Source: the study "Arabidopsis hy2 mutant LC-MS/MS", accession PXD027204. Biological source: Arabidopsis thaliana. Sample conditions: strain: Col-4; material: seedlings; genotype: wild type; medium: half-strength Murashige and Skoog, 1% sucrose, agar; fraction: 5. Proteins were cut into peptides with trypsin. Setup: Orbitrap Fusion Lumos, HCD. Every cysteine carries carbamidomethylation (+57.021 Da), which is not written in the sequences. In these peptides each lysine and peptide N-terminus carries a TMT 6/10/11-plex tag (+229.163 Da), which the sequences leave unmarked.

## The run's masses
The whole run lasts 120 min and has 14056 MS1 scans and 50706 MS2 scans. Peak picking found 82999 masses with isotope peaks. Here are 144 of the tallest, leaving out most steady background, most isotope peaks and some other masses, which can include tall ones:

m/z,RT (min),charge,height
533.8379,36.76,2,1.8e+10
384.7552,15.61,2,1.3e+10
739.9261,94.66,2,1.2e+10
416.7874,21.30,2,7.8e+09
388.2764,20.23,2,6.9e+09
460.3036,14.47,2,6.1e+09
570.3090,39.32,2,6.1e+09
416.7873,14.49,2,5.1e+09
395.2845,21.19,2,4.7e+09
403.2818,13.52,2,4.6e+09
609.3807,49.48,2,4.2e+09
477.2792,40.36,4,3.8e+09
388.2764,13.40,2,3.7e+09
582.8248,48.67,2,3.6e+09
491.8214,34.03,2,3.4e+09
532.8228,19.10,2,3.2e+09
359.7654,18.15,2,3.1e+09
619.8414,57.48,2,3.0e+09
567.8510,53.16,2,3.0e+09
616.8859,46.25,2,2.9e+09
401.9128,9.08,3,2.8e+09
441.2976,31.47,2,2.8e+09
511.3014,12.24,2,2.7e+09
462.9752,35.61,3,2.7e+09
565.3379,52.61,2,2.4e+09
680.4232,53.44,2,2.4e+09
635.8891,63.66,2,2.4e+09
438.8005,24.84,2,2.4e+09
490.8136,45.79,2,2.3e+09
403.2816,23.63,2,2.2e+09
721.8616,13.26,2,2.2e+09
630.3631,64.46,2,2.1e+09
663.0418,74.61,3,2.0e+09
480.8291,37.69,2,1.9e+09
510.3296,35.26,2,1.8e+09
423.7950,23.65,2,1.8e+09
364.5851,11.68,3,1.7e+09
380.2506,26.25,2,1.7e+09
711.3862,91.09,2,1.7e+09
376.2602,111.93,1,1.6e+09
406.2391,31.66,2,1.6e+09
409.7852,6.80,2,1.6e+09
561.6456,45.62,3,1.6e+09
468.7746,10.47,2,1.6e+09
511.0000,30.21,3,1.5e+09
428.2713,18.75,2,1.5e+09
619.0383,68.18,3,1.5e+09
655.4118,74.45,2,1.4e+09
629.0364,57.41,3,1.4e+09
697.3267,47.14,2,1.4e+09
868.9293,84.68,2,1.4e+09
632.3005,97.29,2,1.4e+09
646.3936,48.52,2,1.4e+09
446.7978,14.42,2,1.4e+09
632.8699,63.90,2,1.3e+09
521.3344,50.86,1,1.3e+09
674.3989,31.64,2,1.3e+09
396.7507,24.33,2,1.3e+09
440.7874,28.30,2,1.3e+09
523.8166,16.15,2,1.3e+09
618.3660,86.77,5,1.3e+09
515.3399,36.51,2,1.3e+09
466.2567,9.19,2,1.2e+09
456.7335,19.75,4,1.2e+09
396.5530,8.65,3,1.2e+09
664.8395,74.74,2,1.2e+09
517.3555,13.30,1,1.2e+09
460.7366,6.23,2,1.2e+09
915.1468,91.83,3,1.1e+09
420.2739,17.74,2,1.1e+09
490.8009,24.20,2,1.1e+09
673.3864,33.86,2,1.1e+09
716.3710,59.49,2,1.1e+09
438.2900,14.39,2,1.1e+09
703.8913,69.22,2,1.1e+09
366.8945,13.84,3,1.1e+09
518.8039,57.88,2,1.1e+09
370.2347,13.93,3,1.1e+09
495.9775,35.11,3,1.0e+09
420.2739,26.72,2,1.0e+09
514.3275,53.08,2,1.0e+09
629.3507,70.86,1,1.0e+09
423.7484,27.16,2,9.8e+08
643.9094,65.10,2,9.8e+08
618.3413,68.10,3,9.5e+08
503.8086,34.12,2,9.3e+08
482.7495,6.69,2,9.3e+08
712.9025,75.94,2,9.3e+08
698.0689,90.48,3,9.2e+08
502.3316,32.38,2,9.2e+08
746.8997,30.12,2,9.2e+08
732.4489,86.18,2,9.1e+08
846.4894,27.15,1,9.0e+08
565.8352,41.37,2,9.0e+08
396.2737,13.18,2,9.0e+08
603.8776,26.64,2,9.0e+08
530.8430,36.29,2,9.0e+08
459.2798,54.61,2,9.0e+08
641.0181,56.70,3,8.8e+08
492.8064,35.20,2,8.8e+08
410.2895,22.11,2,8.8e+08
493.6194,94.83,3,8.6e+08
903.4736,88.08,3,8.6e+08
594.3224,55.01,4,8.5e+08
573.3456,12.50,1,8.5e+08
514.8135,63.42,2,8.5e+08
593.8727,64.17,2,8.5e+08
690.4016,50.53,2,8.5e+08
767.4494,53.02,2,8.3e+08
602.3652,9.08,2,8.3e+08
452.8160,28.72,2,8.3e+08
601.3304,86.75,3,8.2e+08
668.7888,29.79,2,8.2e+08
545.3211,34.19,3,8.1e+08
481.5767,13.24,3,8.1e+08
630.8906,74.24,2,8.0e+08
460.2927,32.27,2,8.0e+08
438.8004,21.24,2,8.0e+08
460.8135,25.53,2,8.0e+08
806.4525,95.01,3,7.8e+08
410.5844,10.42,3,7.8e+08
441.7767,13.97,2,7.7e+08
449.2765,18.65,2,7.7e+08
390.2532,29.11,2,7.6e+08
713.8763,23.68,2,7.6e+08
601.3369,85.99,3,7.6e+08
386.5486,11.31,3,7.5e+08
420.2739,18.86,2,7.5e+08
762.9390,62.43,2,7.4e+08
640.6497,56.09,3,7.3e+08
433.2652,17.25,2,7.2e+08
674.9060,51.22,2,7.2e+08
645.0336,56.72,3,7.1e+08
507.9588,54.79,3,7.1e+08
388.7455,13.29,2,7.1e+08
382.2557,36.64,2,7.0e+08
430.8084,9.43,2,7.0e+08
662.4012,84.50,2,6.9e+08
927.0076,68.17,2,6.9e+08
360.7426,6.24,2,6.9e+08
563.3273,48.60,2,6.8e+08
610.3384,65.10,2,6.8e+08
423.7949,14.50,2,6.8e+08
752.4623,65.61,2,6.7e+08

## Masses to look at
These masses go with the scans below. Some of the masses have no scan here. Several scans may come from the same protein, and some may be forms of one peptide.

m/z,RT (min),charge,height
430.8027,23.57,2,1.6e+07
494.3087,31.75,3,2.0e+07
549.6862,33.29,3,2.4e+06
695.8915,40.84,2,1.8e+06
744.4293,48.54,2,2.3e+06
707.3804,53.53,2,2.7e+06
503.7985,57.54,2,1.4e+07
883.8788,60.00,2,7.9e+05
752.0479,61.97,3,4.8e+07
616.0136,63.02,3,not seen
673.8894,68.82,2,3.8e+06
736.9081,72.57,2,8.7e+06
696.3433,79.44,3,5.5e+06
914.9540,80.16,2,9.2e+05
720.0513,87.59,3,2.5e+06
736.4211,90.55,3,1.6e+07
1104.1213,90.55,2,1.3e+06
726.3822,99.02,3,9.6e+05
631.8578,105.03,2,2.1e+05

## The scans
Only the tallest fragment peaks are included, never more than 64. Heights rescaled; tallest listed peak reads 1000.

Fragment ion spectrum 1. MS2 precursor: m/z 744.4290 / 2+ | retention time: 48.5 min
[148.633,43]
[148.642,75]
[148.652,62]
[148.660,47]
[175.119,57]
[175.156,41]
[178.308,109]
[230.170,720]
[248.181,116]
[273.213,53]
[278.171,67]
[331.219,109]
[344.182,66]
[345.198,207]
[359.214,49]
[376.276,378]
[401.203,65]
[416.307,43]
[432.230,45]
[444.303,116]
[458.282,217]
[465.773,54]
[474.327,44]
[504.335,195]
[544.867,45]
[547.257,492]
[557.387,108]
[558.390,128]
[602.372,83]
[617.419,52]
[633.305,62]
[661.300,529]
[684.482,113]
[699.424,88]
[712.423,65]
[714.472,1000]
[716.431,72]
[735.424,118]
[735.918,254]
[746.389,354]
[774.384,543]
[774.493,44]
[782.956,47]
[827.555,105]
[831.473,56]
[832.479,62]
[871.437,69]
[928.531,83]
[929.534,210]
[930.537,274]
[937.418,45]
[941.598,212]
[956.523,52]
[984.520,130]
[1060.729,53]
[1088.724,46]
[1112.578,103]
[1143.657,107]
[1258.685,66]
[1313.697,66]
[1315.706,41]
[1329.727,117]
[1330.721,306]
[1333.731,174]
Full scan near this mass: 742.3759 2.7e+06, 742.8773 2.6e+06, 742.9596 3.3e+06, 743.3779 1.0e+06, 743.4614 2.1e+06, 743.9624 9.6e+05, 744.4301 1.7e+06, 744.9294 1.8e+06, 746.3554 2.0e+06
Marked peaks:
m/z 376.276: y1
m/z 504.335: y2
m/z 617.419: y3
m/z 714.472: y4
m/z 827.555: y5
m/z 941.598: y6
m/z 1143.657: y8
m/z 345.198: b1
m/z 432.230: b2
m/z 547.257: b3
m/z 661.300: b4
m/z 774.384: b5
m/z 871.437: b6
m/z 984.520: b7
m/z 1112.578: b8
m/z 633.305: a4
m/z 746.389: a5
m/z 956.523: a7
m/z 735.424: parent-H2O++
m/z 735.918: parent-NH3++
m/z 230.170: cleaved tag
Sequences that fit:
1) DSDNLPLQK | 0.99
Source protein: Phototropic-responsive NPH3 family protein NPY5 (NPY5, Q0WL52)

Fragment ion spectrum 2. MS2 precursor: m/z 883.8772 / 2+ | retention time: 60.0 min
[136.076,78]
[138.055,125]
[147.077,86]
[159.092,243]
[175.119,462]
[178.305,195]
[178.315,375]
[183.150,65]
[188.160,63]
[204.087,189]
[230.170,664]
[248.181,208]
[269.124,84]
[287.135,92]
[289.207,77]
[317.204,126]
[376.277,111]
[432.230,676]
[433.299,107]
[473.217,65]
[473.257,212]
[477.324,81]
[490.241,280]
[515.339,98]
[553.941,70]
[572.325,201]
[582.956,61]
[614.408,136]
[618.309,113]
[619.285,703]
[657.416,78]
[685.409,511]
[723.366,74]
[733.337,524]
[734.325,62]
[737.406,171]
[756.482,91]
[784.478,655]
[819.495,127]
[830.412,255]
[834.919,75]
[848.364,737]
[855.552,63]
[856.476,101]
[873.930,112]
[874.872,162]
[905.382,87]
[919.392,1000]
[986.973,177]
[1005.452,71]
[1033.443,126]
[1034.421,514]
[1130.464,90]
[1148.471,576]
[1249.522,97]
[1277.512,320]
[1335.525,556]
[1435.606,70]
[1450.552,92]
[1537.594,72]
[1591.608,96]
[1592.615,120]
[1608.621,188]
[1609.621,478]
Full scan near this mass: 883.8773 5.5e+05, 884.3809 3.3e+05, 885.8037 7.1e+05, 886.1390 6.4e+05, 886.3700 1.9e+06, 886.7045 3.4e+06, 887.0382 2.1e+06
Marked peaks:
m/z 175.119: y1
m/z 490.241: y3
m/z 619.285: y4
m/z 919.392: y7
m/z 1034.421: y8
m/z 1335.525: y10
m/z 1450.552: y11
m/z 317.204: b1
m/z 432.230: b2
m/z 618.309: b3
m/z 733.337: b4
m/z 848.364: b5
m/z 905.382: b6
m/z 1033.443: b7
m/z 1148.471: b8
m/z 1277.512: b9
m/z 287.135: y2-NH3
m/z 473.217: y3-NH3
m/z 1130.464: b8-H2O
m/z 289.207: a1
m/z 1005.452: a7
m/z 1249.522: a9
m/z 874.872: parent-H2O++
m/z 159.092: Imm-W
m/z 230.170: cleaved tag
Sequences that fit:
1) SDWDDGQDEWER | 0.99
Source protein: Pre-mRNA-splicing factor ATP-dependent RNA helicase DEAH7 (CUV, F4K2E9)

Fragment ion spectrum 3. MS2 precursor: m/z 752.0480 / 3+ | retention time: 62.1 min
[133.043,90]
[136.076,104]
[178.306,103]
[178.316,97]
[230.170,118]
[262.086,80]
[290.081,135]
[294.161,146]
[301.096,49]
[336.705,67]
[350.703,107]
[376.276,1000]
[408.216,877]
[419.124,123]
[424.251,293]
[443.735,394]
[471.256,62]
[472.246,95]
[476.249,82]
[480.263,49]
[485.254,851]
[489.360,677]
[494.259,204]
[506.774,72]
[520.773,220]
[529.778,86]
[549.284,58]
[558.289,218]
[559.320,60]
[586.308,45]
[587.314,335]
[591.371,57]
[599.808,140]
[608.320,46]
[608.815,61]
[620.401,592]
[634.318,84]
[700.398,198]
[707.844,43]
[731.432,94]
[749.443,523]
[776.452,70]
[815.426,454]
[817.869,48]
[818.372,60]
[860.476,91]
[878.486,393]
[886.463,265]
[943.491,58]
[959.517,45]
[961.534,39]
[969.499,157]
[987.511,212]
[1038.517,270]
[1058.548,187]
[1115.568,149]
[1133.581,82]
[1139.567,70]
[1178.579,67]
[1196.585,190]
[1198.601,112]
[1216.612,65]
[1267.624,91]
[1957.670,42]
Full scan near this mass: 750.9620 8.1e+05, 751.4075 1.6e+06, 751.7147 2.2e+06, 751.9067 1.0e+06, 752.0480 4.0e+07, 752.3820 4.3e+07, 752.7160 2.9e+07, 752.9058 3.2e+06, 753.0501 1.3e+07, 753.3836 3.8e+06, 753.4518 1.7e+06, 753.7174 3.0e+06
Marked peaks: nothing assigned
Sequences that fit: unidentified

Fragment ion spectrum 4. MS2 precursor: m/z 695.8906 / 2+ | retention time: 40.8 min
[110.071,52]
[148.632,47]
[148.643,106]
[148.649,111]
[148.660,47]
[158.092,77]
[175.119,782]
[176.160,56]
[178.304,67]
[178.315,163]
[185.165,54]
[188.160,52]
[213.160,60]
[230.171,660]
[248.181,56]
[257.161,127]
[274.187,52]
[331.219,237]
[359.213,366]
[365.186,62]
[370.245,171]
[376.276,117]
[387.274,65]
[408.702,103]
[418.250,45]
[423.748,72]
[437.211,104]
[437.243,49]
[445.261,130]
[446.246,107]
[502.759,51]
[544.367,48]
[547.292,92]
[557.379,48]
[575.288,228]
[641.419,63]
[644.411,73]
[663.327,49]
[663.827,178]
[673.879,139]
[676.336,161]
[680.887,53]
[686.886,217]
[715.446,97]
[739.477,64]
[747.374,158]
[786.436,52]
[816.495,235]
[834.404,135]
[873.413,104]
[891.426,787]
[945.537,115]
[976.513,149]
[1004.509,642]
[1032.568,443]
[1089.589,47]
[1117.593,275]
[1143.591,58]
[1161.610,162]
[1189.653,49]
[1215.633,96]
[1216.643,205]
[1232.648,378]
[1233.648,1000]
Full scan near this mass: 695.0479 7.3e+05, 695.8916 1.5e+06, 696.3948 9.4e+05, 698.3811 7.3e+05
Marked peaks:
m/z 175.119: y1
m/z 274.187: y2
m/z 387.274: y3
m/z 557.379: y5
m/z 644.411: y6
m/z 715.446: y7
m/z 816.495: y8
m/z 945.537: y9
m/z 1032.568: y10
m/z 359.213: b1
m/z 446.246: b2
m/z 575.288: b3
m/z 676.336: b4
m/z 747.374: b5
m/z 834.404: b6
m/z 891.426: b7
m/z 1004.509: b8
m/z 1117.593: b9
m/z 158.092: y1-NH3
m/z 257.161: y2-NH3
m/z 370.245: y3-NH3
m/z 873.413: b7-H2O
m/z 331.219: a1
m/z 418.250: a2
m/z 547.292: a3
m/z 976.513: a8
m/z 686.886: parent-H2O++
m/z 185.165: int. LV-CO
m/z 213.160: int. LV
m/z 230.171: cleaved tag
Sequences that fit:
1) ESETASGILVR | 0.99
Source protein: a variant or close relative of Indole-3-acetic acid-amido synthetase GH3.15 (GH3.15, Q8GZ29)

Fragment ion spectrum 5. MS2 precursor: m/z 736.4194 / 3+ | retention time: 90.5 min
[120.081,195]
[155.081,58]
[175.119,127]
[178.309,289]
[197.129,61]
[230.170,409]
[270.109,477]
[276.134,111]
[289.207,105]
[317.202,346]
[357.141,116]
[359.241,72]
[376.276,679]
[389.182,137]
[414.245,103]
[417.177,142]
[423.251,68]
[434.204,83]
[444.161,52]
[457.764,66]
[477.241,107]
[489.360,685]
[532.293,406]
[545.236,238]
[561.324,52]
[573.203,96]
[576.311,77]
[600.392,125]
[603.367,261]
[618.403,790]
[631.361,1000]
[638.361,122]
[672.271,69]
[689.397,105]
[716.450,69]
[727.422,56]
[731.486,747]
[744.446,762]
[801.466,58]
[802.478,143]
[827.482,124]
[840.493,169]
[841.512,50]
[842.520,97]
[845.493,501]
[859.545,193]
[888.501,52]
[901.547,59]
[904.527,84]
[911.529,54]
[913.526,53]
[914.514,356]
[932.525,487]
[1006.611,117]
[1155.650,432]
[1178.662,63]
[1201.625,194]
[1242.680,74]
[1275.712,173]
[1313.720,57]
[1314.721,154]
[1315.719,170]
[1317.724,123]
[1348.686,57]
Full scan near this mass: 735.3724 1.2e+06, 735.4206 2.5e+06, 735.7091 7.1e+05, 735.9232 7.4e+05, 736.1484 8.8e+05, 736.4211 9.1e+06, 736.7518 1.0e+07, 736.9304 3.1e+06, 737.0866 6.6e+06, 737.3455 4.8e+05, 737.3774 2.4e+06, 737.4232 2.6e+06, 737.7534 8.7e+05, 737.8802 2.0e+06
Marked peaks:
m/z 376.276: y1
m/z 489.360: y2
m/z 618.403: y3
m/z 731.486: y4
m/z 859.545: y5
m/z 1006.611: y6
m/z 561.324: y7++
m/z 1178.662: y8
m/z 1275.712: y9
m/z 638.361: y9++
m/z 317.202: b1
m/z 532.293: b3
m/z 631.361: b4
m/z 744.446: b5
m/z 845.493: b6
m/z 932.525: b7
m/z 1201.625: b10
m/z 1348.686: b11
m/z 600.392: y3-H2O
m/z 842.520: y5-NH3
m/z 727.422: b5-NH3
m/z 827.482: b6-H2O
m/z 914.514: b7-H2O
m/z 289.207: a1
m/z 603.367: a4
m/z 716.450: a5
m/z 904.527: a7
m/z 155.081: int. PG
m/z 270.109: int. PGD
m/z 276.134: int. FQ
m/z 357.141: int. SPGD
m/z 417.177: int. PGDF
m/z 545.236: int. PGDFQ
m/z 120.081: Imm-F
m/z 230.170: cleaved tag
Sequences that fit:
1) STNVITSPGDFQLELK | 0.99
Source protein: Probable ADP-ribosylation factor GTPase-activating protein AGD14 (AGD14, Q8RXE7)

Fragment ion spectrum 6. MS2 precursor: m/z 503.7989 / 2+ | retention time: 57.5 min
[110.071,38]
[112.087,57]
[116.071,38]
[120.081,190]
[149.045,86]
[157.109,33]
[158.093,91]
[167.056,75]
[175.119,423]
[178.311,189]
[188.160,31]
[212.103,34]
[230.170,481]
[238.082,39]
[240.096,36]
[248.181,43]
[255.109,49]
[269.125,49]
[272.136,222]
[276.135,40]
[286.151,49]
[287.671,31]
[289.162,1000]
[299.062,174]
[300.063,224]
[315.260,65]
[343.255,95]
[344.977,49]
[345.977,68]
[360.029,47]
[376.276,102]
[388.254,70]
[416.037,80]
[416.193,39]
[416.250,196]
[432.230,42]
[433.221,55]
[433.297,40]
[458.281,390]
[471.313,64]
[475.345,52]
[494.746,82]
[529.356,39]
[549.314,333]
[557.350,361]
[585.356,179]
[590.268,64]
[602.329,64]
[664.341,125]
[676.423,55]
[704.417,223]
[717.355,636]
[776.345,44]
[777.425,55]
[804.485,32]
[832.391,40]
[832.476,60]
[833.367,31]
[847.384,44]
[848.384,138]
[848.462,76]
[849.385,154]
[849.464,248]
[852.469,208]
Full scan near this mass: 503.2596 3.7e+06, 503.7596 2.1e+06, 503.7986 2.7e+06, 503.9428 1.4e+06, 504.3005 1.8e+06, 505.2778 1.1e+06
Marked peaks:
m/z 175.119: y1
m/z 549.314: y5
m/z 664.341: y6
m/z 343.255: b1
m/z 458.281: b2
m/z 557.350: b3
m/z 704.417: b4
m/z 832.476: b6
m/z 157.109: y1-H2O
m/z 158.093: y1-NH3
m/z 286.151: y3-NH3
m/z 433.221: y4-NH3
m/z 315.260: a1
m/z 529.356: a3
m/z 676.423: a4
m/z 804.485: a6
m/z 276.135: int. FAG
m/z 112.087: Imm-R-NH3
m/z 120.081: Imm-F
m/z 230.170: cleaved tag
Sequences that fit:
1) IDVFAGR | 0.95
Source protein: F5J5.14 (Q9SKV6)

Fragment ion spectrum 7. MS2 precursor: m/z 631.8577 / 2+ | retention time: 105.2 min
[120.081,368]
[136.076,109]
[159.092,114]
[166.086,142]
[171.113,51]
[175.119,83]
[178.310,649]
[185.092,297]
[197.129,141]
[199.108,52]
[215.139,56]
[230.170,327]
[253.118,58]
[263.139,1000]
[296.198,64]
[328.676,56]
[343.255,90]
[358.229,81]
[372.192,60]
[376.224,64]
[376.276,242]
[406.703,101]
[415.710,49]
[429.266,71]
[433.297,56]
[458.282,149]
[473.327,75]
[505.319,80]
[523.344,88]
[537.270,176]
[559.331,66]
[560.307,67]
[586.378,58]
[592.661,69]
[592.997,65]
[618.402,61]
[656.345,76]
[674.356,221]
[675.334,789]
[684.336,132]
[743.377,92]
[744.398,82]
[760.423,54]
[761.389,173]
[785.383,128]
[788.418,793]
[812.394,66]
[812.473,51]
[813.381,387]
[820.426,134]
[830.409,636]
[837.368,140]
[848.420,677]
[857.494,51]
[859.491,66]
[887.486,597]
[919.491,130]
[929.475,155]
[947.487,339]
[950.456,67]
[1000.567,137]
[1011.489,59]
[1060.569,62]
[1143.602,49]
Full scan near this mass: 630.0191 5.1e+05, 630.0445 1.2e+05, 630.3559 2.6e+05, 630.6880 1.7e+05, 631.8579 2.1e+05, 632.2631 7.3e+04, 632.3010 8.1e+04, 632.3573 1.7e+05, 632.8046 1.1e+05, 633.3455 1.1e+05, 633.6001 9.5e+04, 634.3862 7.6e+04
Marked peaks:
m/z 166.086: y1
m/z 263.139: y2
m/z 376.224: y3
m/z 358.229: b1
m/z 429.266: b2
m/z 560.307: b3
m/z 675.334: b4
m/z 788.418: b5
m/z 887.486: b6
m/z 1000.567: b7
m/z 760.423: a5
m/z 859.491: a6
m/z 120.081: Imm-F
m/z 230.170: cleaved tag
Sequences that fit:
1) QAMDIVLPF | 0.99
Source protein: ARM repeat superfamily protein (At2g26780, F4IVJ8)

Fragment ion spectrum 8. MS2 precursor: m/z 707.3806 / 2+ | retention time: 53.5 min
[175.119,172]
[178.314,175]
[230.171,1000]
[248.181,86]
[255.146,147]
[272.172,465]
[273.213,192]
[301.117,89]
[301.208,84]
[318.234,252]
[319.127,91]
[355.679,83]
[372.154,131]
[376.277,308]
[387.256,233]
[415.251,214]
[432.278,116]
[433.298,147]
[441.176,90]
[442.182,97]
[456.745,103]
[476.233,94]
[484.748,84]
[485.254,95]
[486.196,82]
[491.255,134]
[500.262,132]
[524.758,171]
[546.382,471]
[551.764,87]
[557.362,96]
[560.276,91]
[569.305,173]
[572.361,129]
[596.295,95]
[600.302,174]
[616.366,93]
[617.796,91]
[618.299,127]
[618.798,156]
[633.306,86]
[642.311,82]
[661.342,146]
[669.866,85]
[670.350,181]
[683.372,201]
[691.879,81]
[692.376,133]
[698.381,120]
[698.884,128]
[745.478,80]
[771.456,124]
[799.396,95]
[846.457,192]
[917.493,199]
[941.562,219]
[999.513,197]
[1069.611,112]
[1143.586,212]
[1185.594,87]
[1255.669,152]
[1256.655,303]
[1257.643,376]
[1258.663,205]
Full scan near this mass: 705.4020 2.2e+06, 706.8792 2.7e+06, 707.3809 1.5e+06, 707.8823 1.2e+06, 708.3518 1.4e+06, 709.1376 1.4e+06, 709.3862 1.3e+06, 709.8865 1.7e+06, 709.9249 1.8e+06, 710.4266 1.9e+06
Marked peaks: nothing assigned
Sequences that fit: not identified
A peptide near this m/z would explain some peaks: WTVTEAPEPR (2+, m/z 707.88): y1 175.119, y2 272.172, y5 569.305, b3 616.366, y7 799.396, b5 846.457, b6 917.493, y9 999.513, b8 1143.586

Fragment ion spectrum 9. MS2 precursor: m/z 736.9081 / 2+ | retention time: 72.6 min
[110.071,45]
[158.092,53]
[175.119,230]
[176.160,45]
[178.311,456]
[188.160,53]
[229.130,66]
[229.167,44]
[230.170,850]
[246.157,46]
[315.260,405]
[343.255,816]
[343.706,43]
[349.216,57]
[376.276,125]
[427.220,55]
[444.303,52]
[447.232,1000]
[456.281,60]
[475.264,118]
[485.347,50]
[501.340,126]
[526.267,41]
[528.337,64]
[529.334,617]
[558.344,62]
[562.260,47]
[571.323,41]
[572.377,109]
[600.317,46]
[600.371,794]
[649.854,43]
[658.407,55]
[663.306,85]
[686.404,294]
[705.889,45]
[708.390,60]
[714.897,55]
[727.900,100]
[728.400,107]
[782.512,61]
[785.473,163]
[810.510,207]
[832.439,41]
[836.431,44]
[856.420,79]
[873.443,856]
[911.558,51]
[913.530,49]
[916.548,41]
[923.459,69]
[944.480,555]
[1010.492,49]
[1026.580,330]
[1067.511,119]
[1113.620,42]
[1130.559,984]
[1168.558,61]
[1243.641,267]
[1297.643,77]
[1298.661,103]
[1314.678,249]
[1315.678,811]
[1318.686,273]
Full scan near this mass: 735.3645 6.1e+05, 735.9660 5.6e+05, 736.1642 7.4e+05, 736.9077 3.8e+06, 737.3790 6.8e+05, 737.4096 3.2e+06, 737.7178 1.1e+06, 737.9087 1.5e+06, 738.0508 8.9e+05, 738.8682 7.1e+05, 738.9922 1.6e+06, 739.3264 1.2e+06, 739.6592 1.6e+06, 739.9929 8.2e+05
Marked peaks:
m/z 175.119: y1
m/z 246.157: y2
m/z 447.232: y4
m/z 562.260: y5
m/z 663.306: y6
m/z 873.443: y8
m/z 944.480: y9
m/z 1130.559: y10
m/z 343.255: b1
m/z 529.334: b2
m/z 600.371: b3
m/z 810.510: b5
m/z 911.558: b6
m/z 1026.580: b7
m/z 1113.620: b8
m/z 158.092: y1-NH3
m/z 229.130: y2-NH3
m/z 856.420: y8-NH3
m/z 315.260: a1
m/z 501.340: a2
m/z 572.377: a3
m/z 782.512: a5
m/z 727.900: parent-H2O++
m/z 728.400: parent-NH3++
m/z 427.220: int. PITD
m/z 230.170: cleaved tag
Sequences that fit:
1) LWAPITDSNAR | 0.99
Source protein: Delta-1-pyrroline-5-carboxylate synthase A (P5CSA, P54887)
Probable co-eluting peptide: TINQVQETGSSVFDATQR (3+, m/z 737.38): b2 444.303, y4 475.264, b3 558.344, b4 686.404, b5 785.473, y7 836.431, b6 913.530, y8 923.459, y9 1010.492, y10 1067.511, y11 1168.558

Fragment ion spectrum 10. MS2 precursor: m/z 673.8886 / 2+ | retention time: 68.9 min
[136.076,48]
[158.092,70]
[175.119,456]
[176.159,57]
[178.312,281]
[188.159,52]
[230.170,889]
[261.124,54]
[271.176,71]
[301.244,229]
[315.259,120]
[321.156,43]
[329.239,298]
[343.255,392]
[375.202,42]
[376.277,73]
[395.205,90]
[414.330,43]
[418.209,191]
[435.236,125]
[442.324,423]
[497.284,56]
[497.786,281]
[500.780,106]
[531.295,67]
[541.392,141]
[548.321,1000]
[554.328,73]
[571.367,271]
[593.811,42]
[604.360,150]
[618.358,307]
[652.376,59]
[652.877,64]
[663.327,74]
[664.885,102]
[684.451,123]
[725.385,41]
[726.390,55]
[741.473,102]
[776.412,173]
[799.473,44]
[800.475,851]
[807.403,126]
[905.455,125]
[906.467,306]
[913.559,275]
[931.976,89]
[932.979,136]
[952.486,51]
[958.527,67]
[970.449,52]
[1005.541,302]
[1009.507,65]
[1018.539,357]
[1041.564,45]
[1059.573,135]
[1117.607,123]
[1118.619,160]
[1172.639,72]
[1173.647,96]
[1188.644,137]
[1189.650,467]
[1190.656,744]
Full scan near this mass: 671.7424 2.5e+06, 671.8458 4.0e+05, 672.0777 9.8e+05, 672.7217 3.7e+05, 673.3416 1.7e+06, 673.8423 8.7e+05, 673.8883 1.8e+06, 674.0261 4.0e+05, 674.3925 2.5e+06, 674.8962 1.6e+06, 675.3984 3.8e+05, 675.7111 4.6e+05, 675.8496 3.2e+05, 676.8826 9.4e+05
Marked peaks:
m/z 175.119: y1
m/z 663.327: y6
m/z 776.412: y7
m/z 905.455: y8
m/z 1018.539: y9
m/z 329.239: b1
m/z 442.324: b2
m/z 571.367: b3
m/z 684.451: b4
m/z 741.473: b5
m/z 958.527: b7
m/z 1059.573: b8
m/z 158.092: y1-NH3
m/z 271.176: y2-NH3
m/z 1041.564: b8-H2O
m/z 301.244: a1
m/z 414.330: a2
m/z 664.885: parent-H2O++
m/z 230.170: cleaved tag
Sequences that fit:
1) VLEIGCGTLR | 0.99
Source protein: Methyltransferase type 12 domain-containing protein (At3g05100, A0A384KRQ5)

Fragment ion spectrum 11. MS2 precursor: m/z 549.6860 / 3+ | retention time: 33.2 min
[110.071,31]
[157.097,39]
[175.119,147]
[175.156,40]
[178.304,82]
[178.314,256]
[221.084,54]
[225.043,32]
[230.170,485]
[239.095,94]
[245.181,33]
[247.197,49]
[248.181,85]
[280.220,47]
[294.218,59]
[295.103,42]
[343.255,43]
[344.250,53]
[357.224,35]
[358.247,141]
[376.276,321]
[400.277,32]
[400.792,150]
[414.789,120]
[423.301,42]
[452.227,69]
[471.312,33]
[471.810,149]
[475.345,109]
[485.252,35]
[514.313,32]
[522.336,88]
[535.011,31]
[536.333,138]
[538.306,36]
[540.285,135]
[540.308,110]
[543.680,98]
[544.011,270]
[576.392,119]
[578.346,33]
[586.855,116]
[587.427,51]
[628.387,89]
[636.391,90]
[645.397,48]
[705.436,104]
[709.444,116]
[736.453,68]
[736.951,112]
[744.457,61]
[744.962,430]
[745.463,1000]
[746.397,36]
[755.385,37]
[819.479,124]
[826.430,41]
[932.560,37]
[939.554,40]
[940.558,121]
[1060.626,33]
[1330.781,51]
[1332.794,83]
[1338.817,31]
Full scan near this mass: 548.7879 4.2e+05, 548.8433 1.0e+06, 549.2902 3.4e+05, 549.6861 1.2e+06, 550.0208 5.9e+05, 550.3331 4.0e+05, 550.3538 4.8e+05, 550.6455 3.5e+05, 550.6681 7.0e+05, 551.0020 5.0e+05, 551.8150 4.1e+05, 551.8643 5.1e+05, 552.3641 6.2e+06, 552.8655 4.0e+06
Marked peaks:
m/z 376.276: y1
m/z 475.345: y2
m/z 576.392: y3
m/z 705.436: y4
m/z 819.479: y5
m/z 932.560: y6
m/z 1060.626: y7
m/z 587.427: b1
m/z 294.218: b1++
m/z 358.247: b2++
m/z 414.789: b3++
m/z 471.810: b4++
m/z 536.333: b5++
m/z 586.855: b6++
m/z 636.391: b7++
m/z 578.346: b6-NH3++
m/z 543.680: parent-H2O+++
m/z 544.011: parent-NH3+++
m/z 230.170: cleaved tag
Sequences that fit:
1) KQLNETVK | 0.99
Source protein: Delta-1-pyrroline-5-carboxylate synthase A (P5CSA, P54887)

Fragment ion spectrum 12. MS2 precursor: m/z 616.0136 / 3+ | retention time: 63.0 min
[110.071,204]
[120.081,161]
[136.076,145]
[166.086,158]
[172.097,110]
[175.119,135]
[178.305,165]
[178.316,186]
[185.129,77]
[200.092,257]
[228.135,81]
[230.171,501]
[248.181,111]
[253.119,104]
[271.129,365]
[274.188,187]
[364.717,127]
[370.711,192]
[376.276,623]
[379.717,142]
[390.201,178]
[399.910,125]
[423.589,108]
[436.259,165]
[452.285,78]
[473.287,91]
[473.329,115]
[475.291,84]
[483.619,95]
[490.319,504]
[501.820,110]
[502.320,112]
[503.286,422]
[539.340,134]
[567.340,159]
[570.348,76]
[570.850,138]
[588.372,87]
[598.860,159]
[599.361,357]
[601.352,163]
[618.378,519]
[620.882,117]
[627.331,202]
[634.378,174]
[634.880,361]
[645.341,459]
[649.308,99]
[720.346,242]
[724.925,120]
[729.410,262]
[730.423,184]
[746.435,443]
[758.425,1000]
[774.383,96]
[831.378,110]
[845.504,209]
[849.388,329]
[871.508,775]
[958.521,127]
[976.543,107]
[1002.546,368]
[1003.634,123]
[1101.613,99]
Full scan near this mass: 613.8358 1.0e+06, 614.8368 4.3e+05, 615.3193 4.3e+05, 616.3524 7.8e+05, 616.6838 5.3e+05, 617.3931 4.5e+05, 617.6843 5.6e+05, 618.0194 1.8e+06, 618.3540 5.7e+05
Marked peaks: nothing assigned
Sequences that fit: not identified

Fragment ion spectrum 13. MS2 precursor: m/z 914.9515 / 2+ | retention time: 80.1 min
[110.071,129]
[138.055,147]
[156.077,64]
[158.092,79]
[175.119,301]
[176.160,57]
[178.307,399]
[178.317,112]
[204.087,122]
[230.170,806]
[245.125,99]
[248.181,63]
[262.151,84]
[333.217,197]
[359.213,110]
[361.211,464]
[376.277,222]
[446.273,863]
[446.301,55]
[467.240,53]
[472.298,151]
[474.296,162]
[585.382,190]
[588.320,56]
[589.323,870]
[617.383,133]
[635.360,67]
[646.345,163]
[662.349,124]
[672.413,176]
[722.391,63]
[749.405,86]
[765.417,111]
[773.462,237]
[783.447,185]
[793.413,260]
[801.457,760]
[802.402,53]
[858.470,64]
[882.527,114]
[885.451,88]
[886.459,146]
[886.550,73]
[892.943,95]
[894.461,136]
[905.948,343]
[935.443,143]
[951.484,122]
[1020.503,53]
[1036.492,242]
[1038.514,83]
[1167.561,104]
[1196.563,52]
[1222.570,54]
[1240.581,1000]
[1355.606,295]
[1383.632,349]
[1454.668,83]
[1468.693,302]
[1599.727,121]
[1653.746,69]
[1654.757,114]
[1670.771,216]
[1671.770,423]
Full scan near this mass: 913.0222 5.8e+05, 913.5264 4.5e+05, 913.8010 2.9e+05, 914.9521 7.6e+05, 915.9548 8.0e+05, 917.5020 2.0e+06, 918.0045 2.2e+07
Marked peaks:
m/z 175.119: y1
m/z 262.151: y2
m/z 446.273: y4
m/z 662.349: y6
m/z 935.443: y9
m/z 1036.492: y10
m/z 1240.581: y12
m/z 1355.606: y13
m/z 1468.693: y14
m/z 361.211: b1
m/z 474.296: b2
m/z 589.323: b3
m/z 646.345: b4
m/z 793.413: b5
m/z 894.461: b6
m/z 951.484: b7
m/z 1038.514: b8
m/z 1167.561: b9
m/z 1383.632: b11
m/z 1454.668: b12
m/z 158.092: y1-NH3
m/z 245.125: y2-NH3
m/z 1222.570: y12-H2O
m/z 1020.503: b8-H2O
m/z 333.217: a1
m/z 446.301: a2
m/z 765.417: a5
m/z 905.948: parent-H2O++
m/z 230.170: cleaved tag
Sequences that fit:
1) MLDGFTGSETDALSR | 0.99
Source protein: ARM repeat superfamily protein (At2g26780, F4IVJ8)

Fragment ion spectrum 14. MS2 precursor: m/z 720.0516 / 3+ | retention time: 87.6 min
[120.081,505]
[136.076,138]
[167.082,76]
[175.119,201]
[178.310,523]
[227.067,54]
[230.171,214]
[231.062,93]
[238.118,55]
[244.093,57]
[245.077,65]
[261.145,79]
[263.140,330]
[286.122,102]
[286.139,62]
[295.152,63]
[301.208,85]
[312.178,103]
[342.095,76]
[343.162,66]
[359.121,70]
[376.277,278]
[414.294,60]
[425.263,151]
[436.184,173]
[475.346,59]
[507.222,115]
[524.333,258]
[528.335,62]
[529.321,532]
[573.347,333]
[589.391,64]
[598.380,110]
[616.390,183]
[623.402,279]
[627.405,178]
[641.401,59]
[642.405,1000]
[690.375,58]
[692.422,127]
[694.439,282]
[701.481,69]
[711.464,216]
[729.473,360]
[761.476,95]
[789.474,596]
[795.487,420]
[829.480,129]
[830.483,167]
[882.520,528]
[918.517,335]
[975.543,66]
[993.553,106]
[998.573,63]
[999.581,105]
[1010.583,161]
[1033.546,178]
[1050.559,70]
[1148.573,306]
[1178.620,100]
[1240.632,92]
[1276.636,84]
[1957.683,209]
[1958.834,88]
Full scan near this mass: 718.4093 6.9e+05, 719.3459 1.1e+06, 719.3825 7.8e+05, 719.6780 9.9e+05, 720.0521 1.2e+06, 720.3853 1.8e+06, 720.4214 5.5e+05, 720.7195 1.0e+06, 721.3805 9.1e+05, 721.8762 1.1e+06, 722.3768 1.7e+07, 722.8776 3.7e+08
Marked peaks:
m/z 175.119: y1
m/z 312.178: y2
m/z 425.263: y3
m/z 524.333: y4
m/z 623.402: y5
m/z 694.439: y6
m/z 795.487: y7
m/z 882.520: y8
m/z 1010.583: y9
m/z 1240.632: y11
m/z 301.208: b1
m/z 414.294: b2
m/z 529.321: b3
m/z 642.405: b4
m/z 789.474: b5
m/z 918.517: b6
m/z 1033.546: b7
m/z 1148.573: b8
m/z 1276.636: b9
m/z 295.152: y2-NH3
m/z 993.553: y9-NH3
m/z 761.476: a5
m/z 227.067: int. ED-H2O
m/z 231.062: int. DD
m/z 244.093: int. DQ
m/z 245.077: int. ED
m/z 359.121: int. DDQ
m/z 120.081: Imm-F
m/z 230.171: cleaved tag
Sequences that fit:
1) ALDLFEDDQSTAVVLHR | 0.99
Source protein: E3 UFM1-protein ligase 1 homolog (At3g46220, Q9LX73)

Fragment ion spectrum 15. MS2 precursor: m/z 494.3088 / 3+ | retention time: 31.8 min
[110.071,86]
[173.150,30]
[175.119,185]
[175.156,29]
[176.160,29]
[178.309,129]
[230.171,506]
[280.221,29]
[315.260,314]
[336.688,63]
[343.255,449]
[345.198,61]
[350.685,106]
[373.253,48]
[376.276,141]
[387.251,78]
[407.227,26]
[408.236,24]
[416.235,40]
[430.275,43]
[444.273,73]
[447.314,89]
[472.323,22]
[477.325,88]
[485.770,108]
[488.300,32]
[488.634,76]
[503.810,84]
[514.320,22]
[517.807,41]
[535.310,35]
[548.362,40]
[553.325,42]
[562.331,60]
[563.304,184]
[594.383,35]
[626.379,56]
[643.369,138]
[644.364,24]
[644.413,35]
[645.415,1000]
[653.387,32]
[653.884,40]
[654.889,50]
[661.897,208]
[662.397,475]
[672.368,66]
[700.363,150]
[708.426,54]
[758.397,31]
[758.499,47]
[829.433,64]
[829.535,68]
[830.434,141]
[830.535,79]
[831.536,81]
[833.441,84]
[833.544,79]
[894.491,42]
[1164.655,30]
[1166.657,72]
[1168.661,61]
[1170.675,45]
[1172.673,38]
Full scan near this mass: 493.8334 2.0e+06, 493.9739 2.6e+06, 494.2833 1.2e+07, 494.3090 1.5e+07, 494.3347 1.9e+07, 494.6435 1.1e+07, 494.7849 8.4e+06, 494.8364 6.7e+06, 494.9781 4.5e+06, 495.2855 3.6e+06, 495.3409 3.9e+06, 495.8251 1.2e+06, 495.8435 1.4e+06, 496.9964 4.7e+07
Marked peaks:
m/z 376.276: y1
m/z 447.314: y2
m/z 594.383: y3
m/z 708.426: y4
m/z 894.491: y6
m/z 387.251: b3++
m/z 444.273: b4++
m/z 517.807: b5++
m/z 553.325: b6++
m/z 488.634: parent-NH3+++
m/z 230.171: cleaved tag
Sequences that fit:
1) KGENFAK | 0.90
Source protein: Dirigent protein 7 (DIR7, Q9LID5)

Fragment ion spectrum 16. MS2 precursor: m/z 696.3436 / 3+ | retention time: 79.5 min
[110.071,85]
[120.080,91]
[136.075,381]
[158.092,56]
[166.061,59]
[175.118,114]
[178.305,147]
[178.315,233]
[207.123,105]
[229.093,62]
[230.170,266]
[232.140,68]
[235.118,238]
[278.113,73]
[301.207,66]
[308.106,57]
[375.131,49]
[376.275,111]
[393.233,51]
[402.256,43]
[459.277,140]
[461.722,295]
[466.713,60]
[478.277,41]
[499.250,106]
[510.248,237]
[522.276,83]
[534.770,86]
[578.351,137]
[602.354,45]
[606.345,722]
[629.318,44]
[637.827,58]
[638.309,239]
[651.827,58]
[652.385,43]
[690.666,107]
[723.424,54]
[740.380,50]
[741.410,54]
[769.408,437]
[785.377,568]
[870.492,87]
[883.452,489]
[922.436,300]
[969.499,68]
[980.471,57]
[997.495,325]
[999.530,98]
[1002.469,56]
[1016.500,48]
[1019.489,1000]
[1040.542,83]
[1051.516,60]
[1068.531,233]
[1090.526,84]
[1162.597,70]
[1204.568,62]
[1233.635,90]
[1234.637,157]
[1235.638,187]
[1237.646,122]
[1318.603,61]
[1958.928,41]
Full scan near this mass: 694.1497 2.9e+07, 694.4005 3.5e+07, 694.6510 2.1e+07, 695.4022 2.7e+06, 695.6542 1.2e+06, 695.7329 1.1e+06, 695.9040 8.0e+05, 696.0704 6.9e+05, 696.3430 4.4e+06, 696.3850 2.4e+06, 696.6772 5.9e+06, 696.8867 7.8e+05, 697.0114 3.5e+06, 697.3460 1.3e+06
Marked peaks:
m/z 175.118: y1
m/z 232.140: y2
m/z 478.277: y4
m/z 638.309: y5
m/z 785.377: y6
m/z 922.436: y7
m/z 461.722: y7++
m/z 1019.489: y8
m/z 510.248: y8++
m/z 1090.526: y9
m/z 1204.568: y10
m/z 1318.603: y11
m/z 301.207: b1
m/z 402.256: b2
m/z 459.277: b3
m/z 606.345: b4
m/z 769.408: b5
m/z 883.452: b6
m/z 997.495: b7
m/z 1068.531: b8
m/z 651.827: b10++
m/z 158.092: y1-NH3
m/z 1002.469: y8-NH3
m/z 980.471: b7-NH3
m/z 578.351: a4
m/z 741.410: a5
m/z 969.499: a7
m/z 1040.542: a8
m/z 690.666: parent-NH3+++
m/z 207.123: int. PH-CO
m/z 229.093: int. NN
m/z 235.118: int. PH
m/z 278.113: int. YN
m/z 308.106: int. FC
m/z 110.071: Imm-H
m/z 120.080: Imm-F
m/z 136.075: Imm-Y
m/z 230.170: cleaved tag
Sequences that fit:
1) ATGFYNNAPHFCFVGR | 0.99
Source protein: Indole-3-acetic acid-amido synthetase GH3.15 (GH3.15, Q8GZ29)

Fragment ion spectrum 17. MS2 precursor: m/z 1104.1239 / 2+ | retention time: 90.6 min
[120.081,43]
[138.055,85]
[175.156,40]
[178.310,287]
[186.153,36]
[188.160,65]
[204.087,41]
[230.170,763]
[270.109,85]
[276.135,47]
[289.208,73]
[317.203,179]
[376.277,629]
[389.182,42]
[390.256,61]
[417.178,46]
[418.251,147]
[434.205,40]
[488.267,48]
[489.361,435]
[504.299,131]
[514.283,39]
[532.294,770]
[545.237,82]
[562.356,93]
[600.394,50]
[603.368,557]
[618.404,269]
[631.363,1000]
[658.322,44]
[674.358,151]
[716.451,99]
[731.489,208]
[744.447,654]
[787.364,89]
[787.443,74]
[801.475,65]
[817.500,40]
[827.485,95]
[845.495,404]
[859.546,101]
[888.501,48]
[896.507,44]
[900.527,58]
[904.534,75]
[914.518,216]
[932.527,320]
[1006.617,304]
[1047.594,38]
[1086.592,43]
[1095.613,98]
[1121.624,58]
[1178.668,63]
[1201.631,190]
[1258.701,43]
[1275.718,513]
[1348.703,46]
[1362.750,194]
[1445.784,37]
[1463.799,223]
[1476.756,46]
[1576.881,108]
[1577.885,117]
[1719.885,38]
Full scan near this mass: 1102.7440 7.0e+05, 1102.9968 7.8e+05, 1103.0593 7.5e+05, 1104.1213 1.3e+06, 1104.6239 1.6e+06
The same neutral mass as scan 5, in a different charge state and at about the same time. Shared peaks include scan 5's y1, y2, y3, y4, y5, y6, y8 and y9.
Marked peaks:
m/z 376.277: y1
m/z 489.361: y2
m/z 618.404: y3
m/z 731.489: y4
m/z 859.546: y5
m/z 1006.617: y6
m/z 1178.668: y8
m/z 1275.718: y9
m/z 1362.750: y10
m/z 1463.799: y11
m/z 1576.881: y12
m/z 317.203: b1
m/z 418.251: b2
m/z 532.294: b3
m/z 631.363: b4
m/z 744.447: b5
m/z 845.495: b6
m/z 932.527: b7
m/z 1086.592: b9
m/z 1201.631: b10
m/z 1348.703: b11
m/z 1476.756: b12
m/z 600.394: y3-H2O
m/z 1258.701: y9-NH3
m/z 1445.784: y11-H2O
m/z 514.283: b3-H2O
m/z 827.485: b6-H2O
m/z 914.518: b7-H2O
m/z 289.208: a1
m/z 390.256: a2
m/z 504.299: a3
m/z 603.368: a4
m/z 716.451: a5
m/z 817.500: a6
m/z 904.534: a7
m/z 1095.613: parent-NH3++
m/z 270.109: int. PGD
m/z 276.135: int. FQ
m/z 417.178: int. PGDF
m/z 545.237: int. PGDFQ
m/z 658.322: int. PGDFQL
m/z 120.081: Imm-F
m/z 230.170: cleaved tag
m/z 1577.885: y12 M+1
Sequences that fit:
1) STNVITSPGDFQLELK | 0.99
Source protein: Probable ADP-ribosylation factor GTPase-activating protein AGD14 (AGD14, Q8RXE7)

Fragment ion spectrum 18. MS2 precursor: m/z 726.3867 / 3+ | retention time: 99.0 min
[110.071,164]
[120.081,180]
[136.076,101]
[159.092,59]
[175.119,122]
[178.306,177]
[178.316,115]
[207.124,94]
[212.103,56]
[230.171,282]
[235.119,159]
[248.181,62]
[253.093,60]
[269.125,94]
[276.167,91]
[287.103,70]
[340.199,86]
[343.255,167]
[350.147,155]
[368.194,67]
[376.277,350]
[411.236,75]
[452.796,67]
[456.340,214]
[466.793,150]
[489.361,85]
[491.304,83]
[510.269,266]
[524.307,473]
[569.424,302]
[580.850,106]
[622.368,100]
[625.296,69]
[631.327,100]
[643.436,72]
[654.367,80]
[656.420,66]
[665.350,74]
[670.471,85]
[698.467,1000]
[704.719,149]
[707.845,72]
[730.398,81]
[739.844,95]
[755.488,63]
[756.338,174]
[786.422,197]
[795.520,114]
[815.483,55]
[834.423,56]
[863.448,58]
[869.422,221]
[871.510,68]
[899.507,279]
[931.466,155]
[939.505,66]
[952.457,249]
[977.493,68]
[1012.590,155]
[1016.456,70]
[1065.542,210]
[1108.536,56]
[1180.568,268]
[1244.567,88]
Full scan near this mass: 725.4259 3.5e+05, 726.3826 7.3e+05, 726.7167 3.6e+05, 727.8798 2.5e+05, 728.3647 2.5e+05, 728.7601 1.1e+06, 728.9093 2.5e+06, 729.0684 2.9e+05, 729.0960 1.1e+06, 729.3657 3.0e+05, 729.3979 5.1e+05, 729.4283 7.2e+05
Marked peaks:
m/z 175.119: y1
m/z 510.269: y4
m/z 625.296: y5
m/z 756.338: y6
m/z 869.422: y7
m/z 1016.456: y8
m/z 1244.567: y10
m/z 739.844: y12++
m/z 343.255: b1
m/z 456.340: b2
m/z 569.424: b3
m/z 698.467: b4
m/z 795.520: b5
m/z 466.793: b6++
m/z 524.307: b7++
m/z 580.850: b8++
m/z 654.367: b9++
m/z 952.457: y8-CH4SO
m/z 1065.542: y9-CH4SO
m/z 1180.568: y10-CH4SO
m/z 707.845: y12-CH4SO++
m/z 670.471: a4
m/z 704.719: parent-CH4SO+++
m/z 207.124: int. PH-CO
m/z 235.119: int. PH
m/z 253.093: int. HD
m/z 350.147: int. PHD
m/z 110.071: Imm-H
m/z 120.081: Imm-F
m/z 230.171: cleaved tag
Sequences that fit:
1) LLLEPHDLM[Oxidation]LMDFTSR via the M+1 peak | 0.99
Source protein: Indole-3-acetic acid-amido synthetase GH3.15 (GH3.15, Q8GZ29)

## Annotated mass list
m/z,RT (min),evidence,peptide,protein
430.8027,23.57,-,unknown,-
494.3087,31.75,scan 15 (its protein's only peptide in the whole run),KGENFAK,DIR7 (rests on one peptide)
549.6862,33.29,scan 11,KQLNETVK,P5CSA
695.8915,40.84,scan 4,ESETASGILVR,a variant or close relative of GH3.15
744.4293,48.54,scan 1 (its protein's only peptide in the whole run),DSDNLPLQK,NPY5 (rests on one peptide)
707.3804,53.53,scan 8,unknown,-
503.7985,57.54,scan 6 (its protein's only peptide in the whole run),IDVFAGR,F5J5.14 (Q9SKV6) (rests on one peptide)
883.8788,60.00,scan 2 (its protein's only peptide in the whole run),SDWDDGQDEWER,CUV (rests on one peptide)
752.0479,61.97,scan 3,unknown,-
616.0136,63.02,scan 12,unknown,-
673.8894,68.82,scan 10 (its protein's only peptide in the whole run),VLEIGCGTLR,Methyltransferase type 12 domain-containing protein (A0A384KRQ5) (rests on one peptide)
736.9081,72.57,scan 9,LWAPITDSNAR,P5CSA
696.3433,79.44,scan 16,ATGFYNNAPHFCFVGR,GH3.15
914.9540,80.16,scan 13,MLDGFTGSETDALSR,ARM repeat superfamily protein (F4IVJ8)
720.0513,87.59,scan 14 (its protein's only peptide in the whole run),ALDLFEDDQSTAVVLHR,At3g46220 (rests on one peptide)
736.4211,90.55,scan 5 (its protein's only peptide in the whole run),STNVITSPGDFQLELK,AGD14 (rests on one peptide)
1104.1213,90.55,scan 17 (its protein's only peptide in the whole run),STNVITSPGDFQLELK,AGD14 (rests on one peptide)
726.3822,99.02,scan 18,LLLEPHDLM[Oxidation]LMDFTSR via the M+1 peak,GH3.15
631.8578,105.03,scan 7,QAMDIVLPF,ARM repeat superfamily protein (F4IVJ8)

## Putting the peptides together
- Scans 4, 16 and 18: 3 peptides of Indole-3-acetic acid-amido synthetase GH3.15 (GH3.15, Q8GZ29) or of its close relatives.
- Scans 7 and 13: 2 peptides of ARM repeat superfamily protein (At2g26780, F4IVJ8). These scans cover residues 380-394 and 1225-1233 of its 1826 residues.
- Scans 9 and 11: 2 peptides of Delta-1-pyrroline-5-carboxylate synthase A (P5CSA, P54887). These scans cover residues 135-142 and 286-296 of its 717 residues.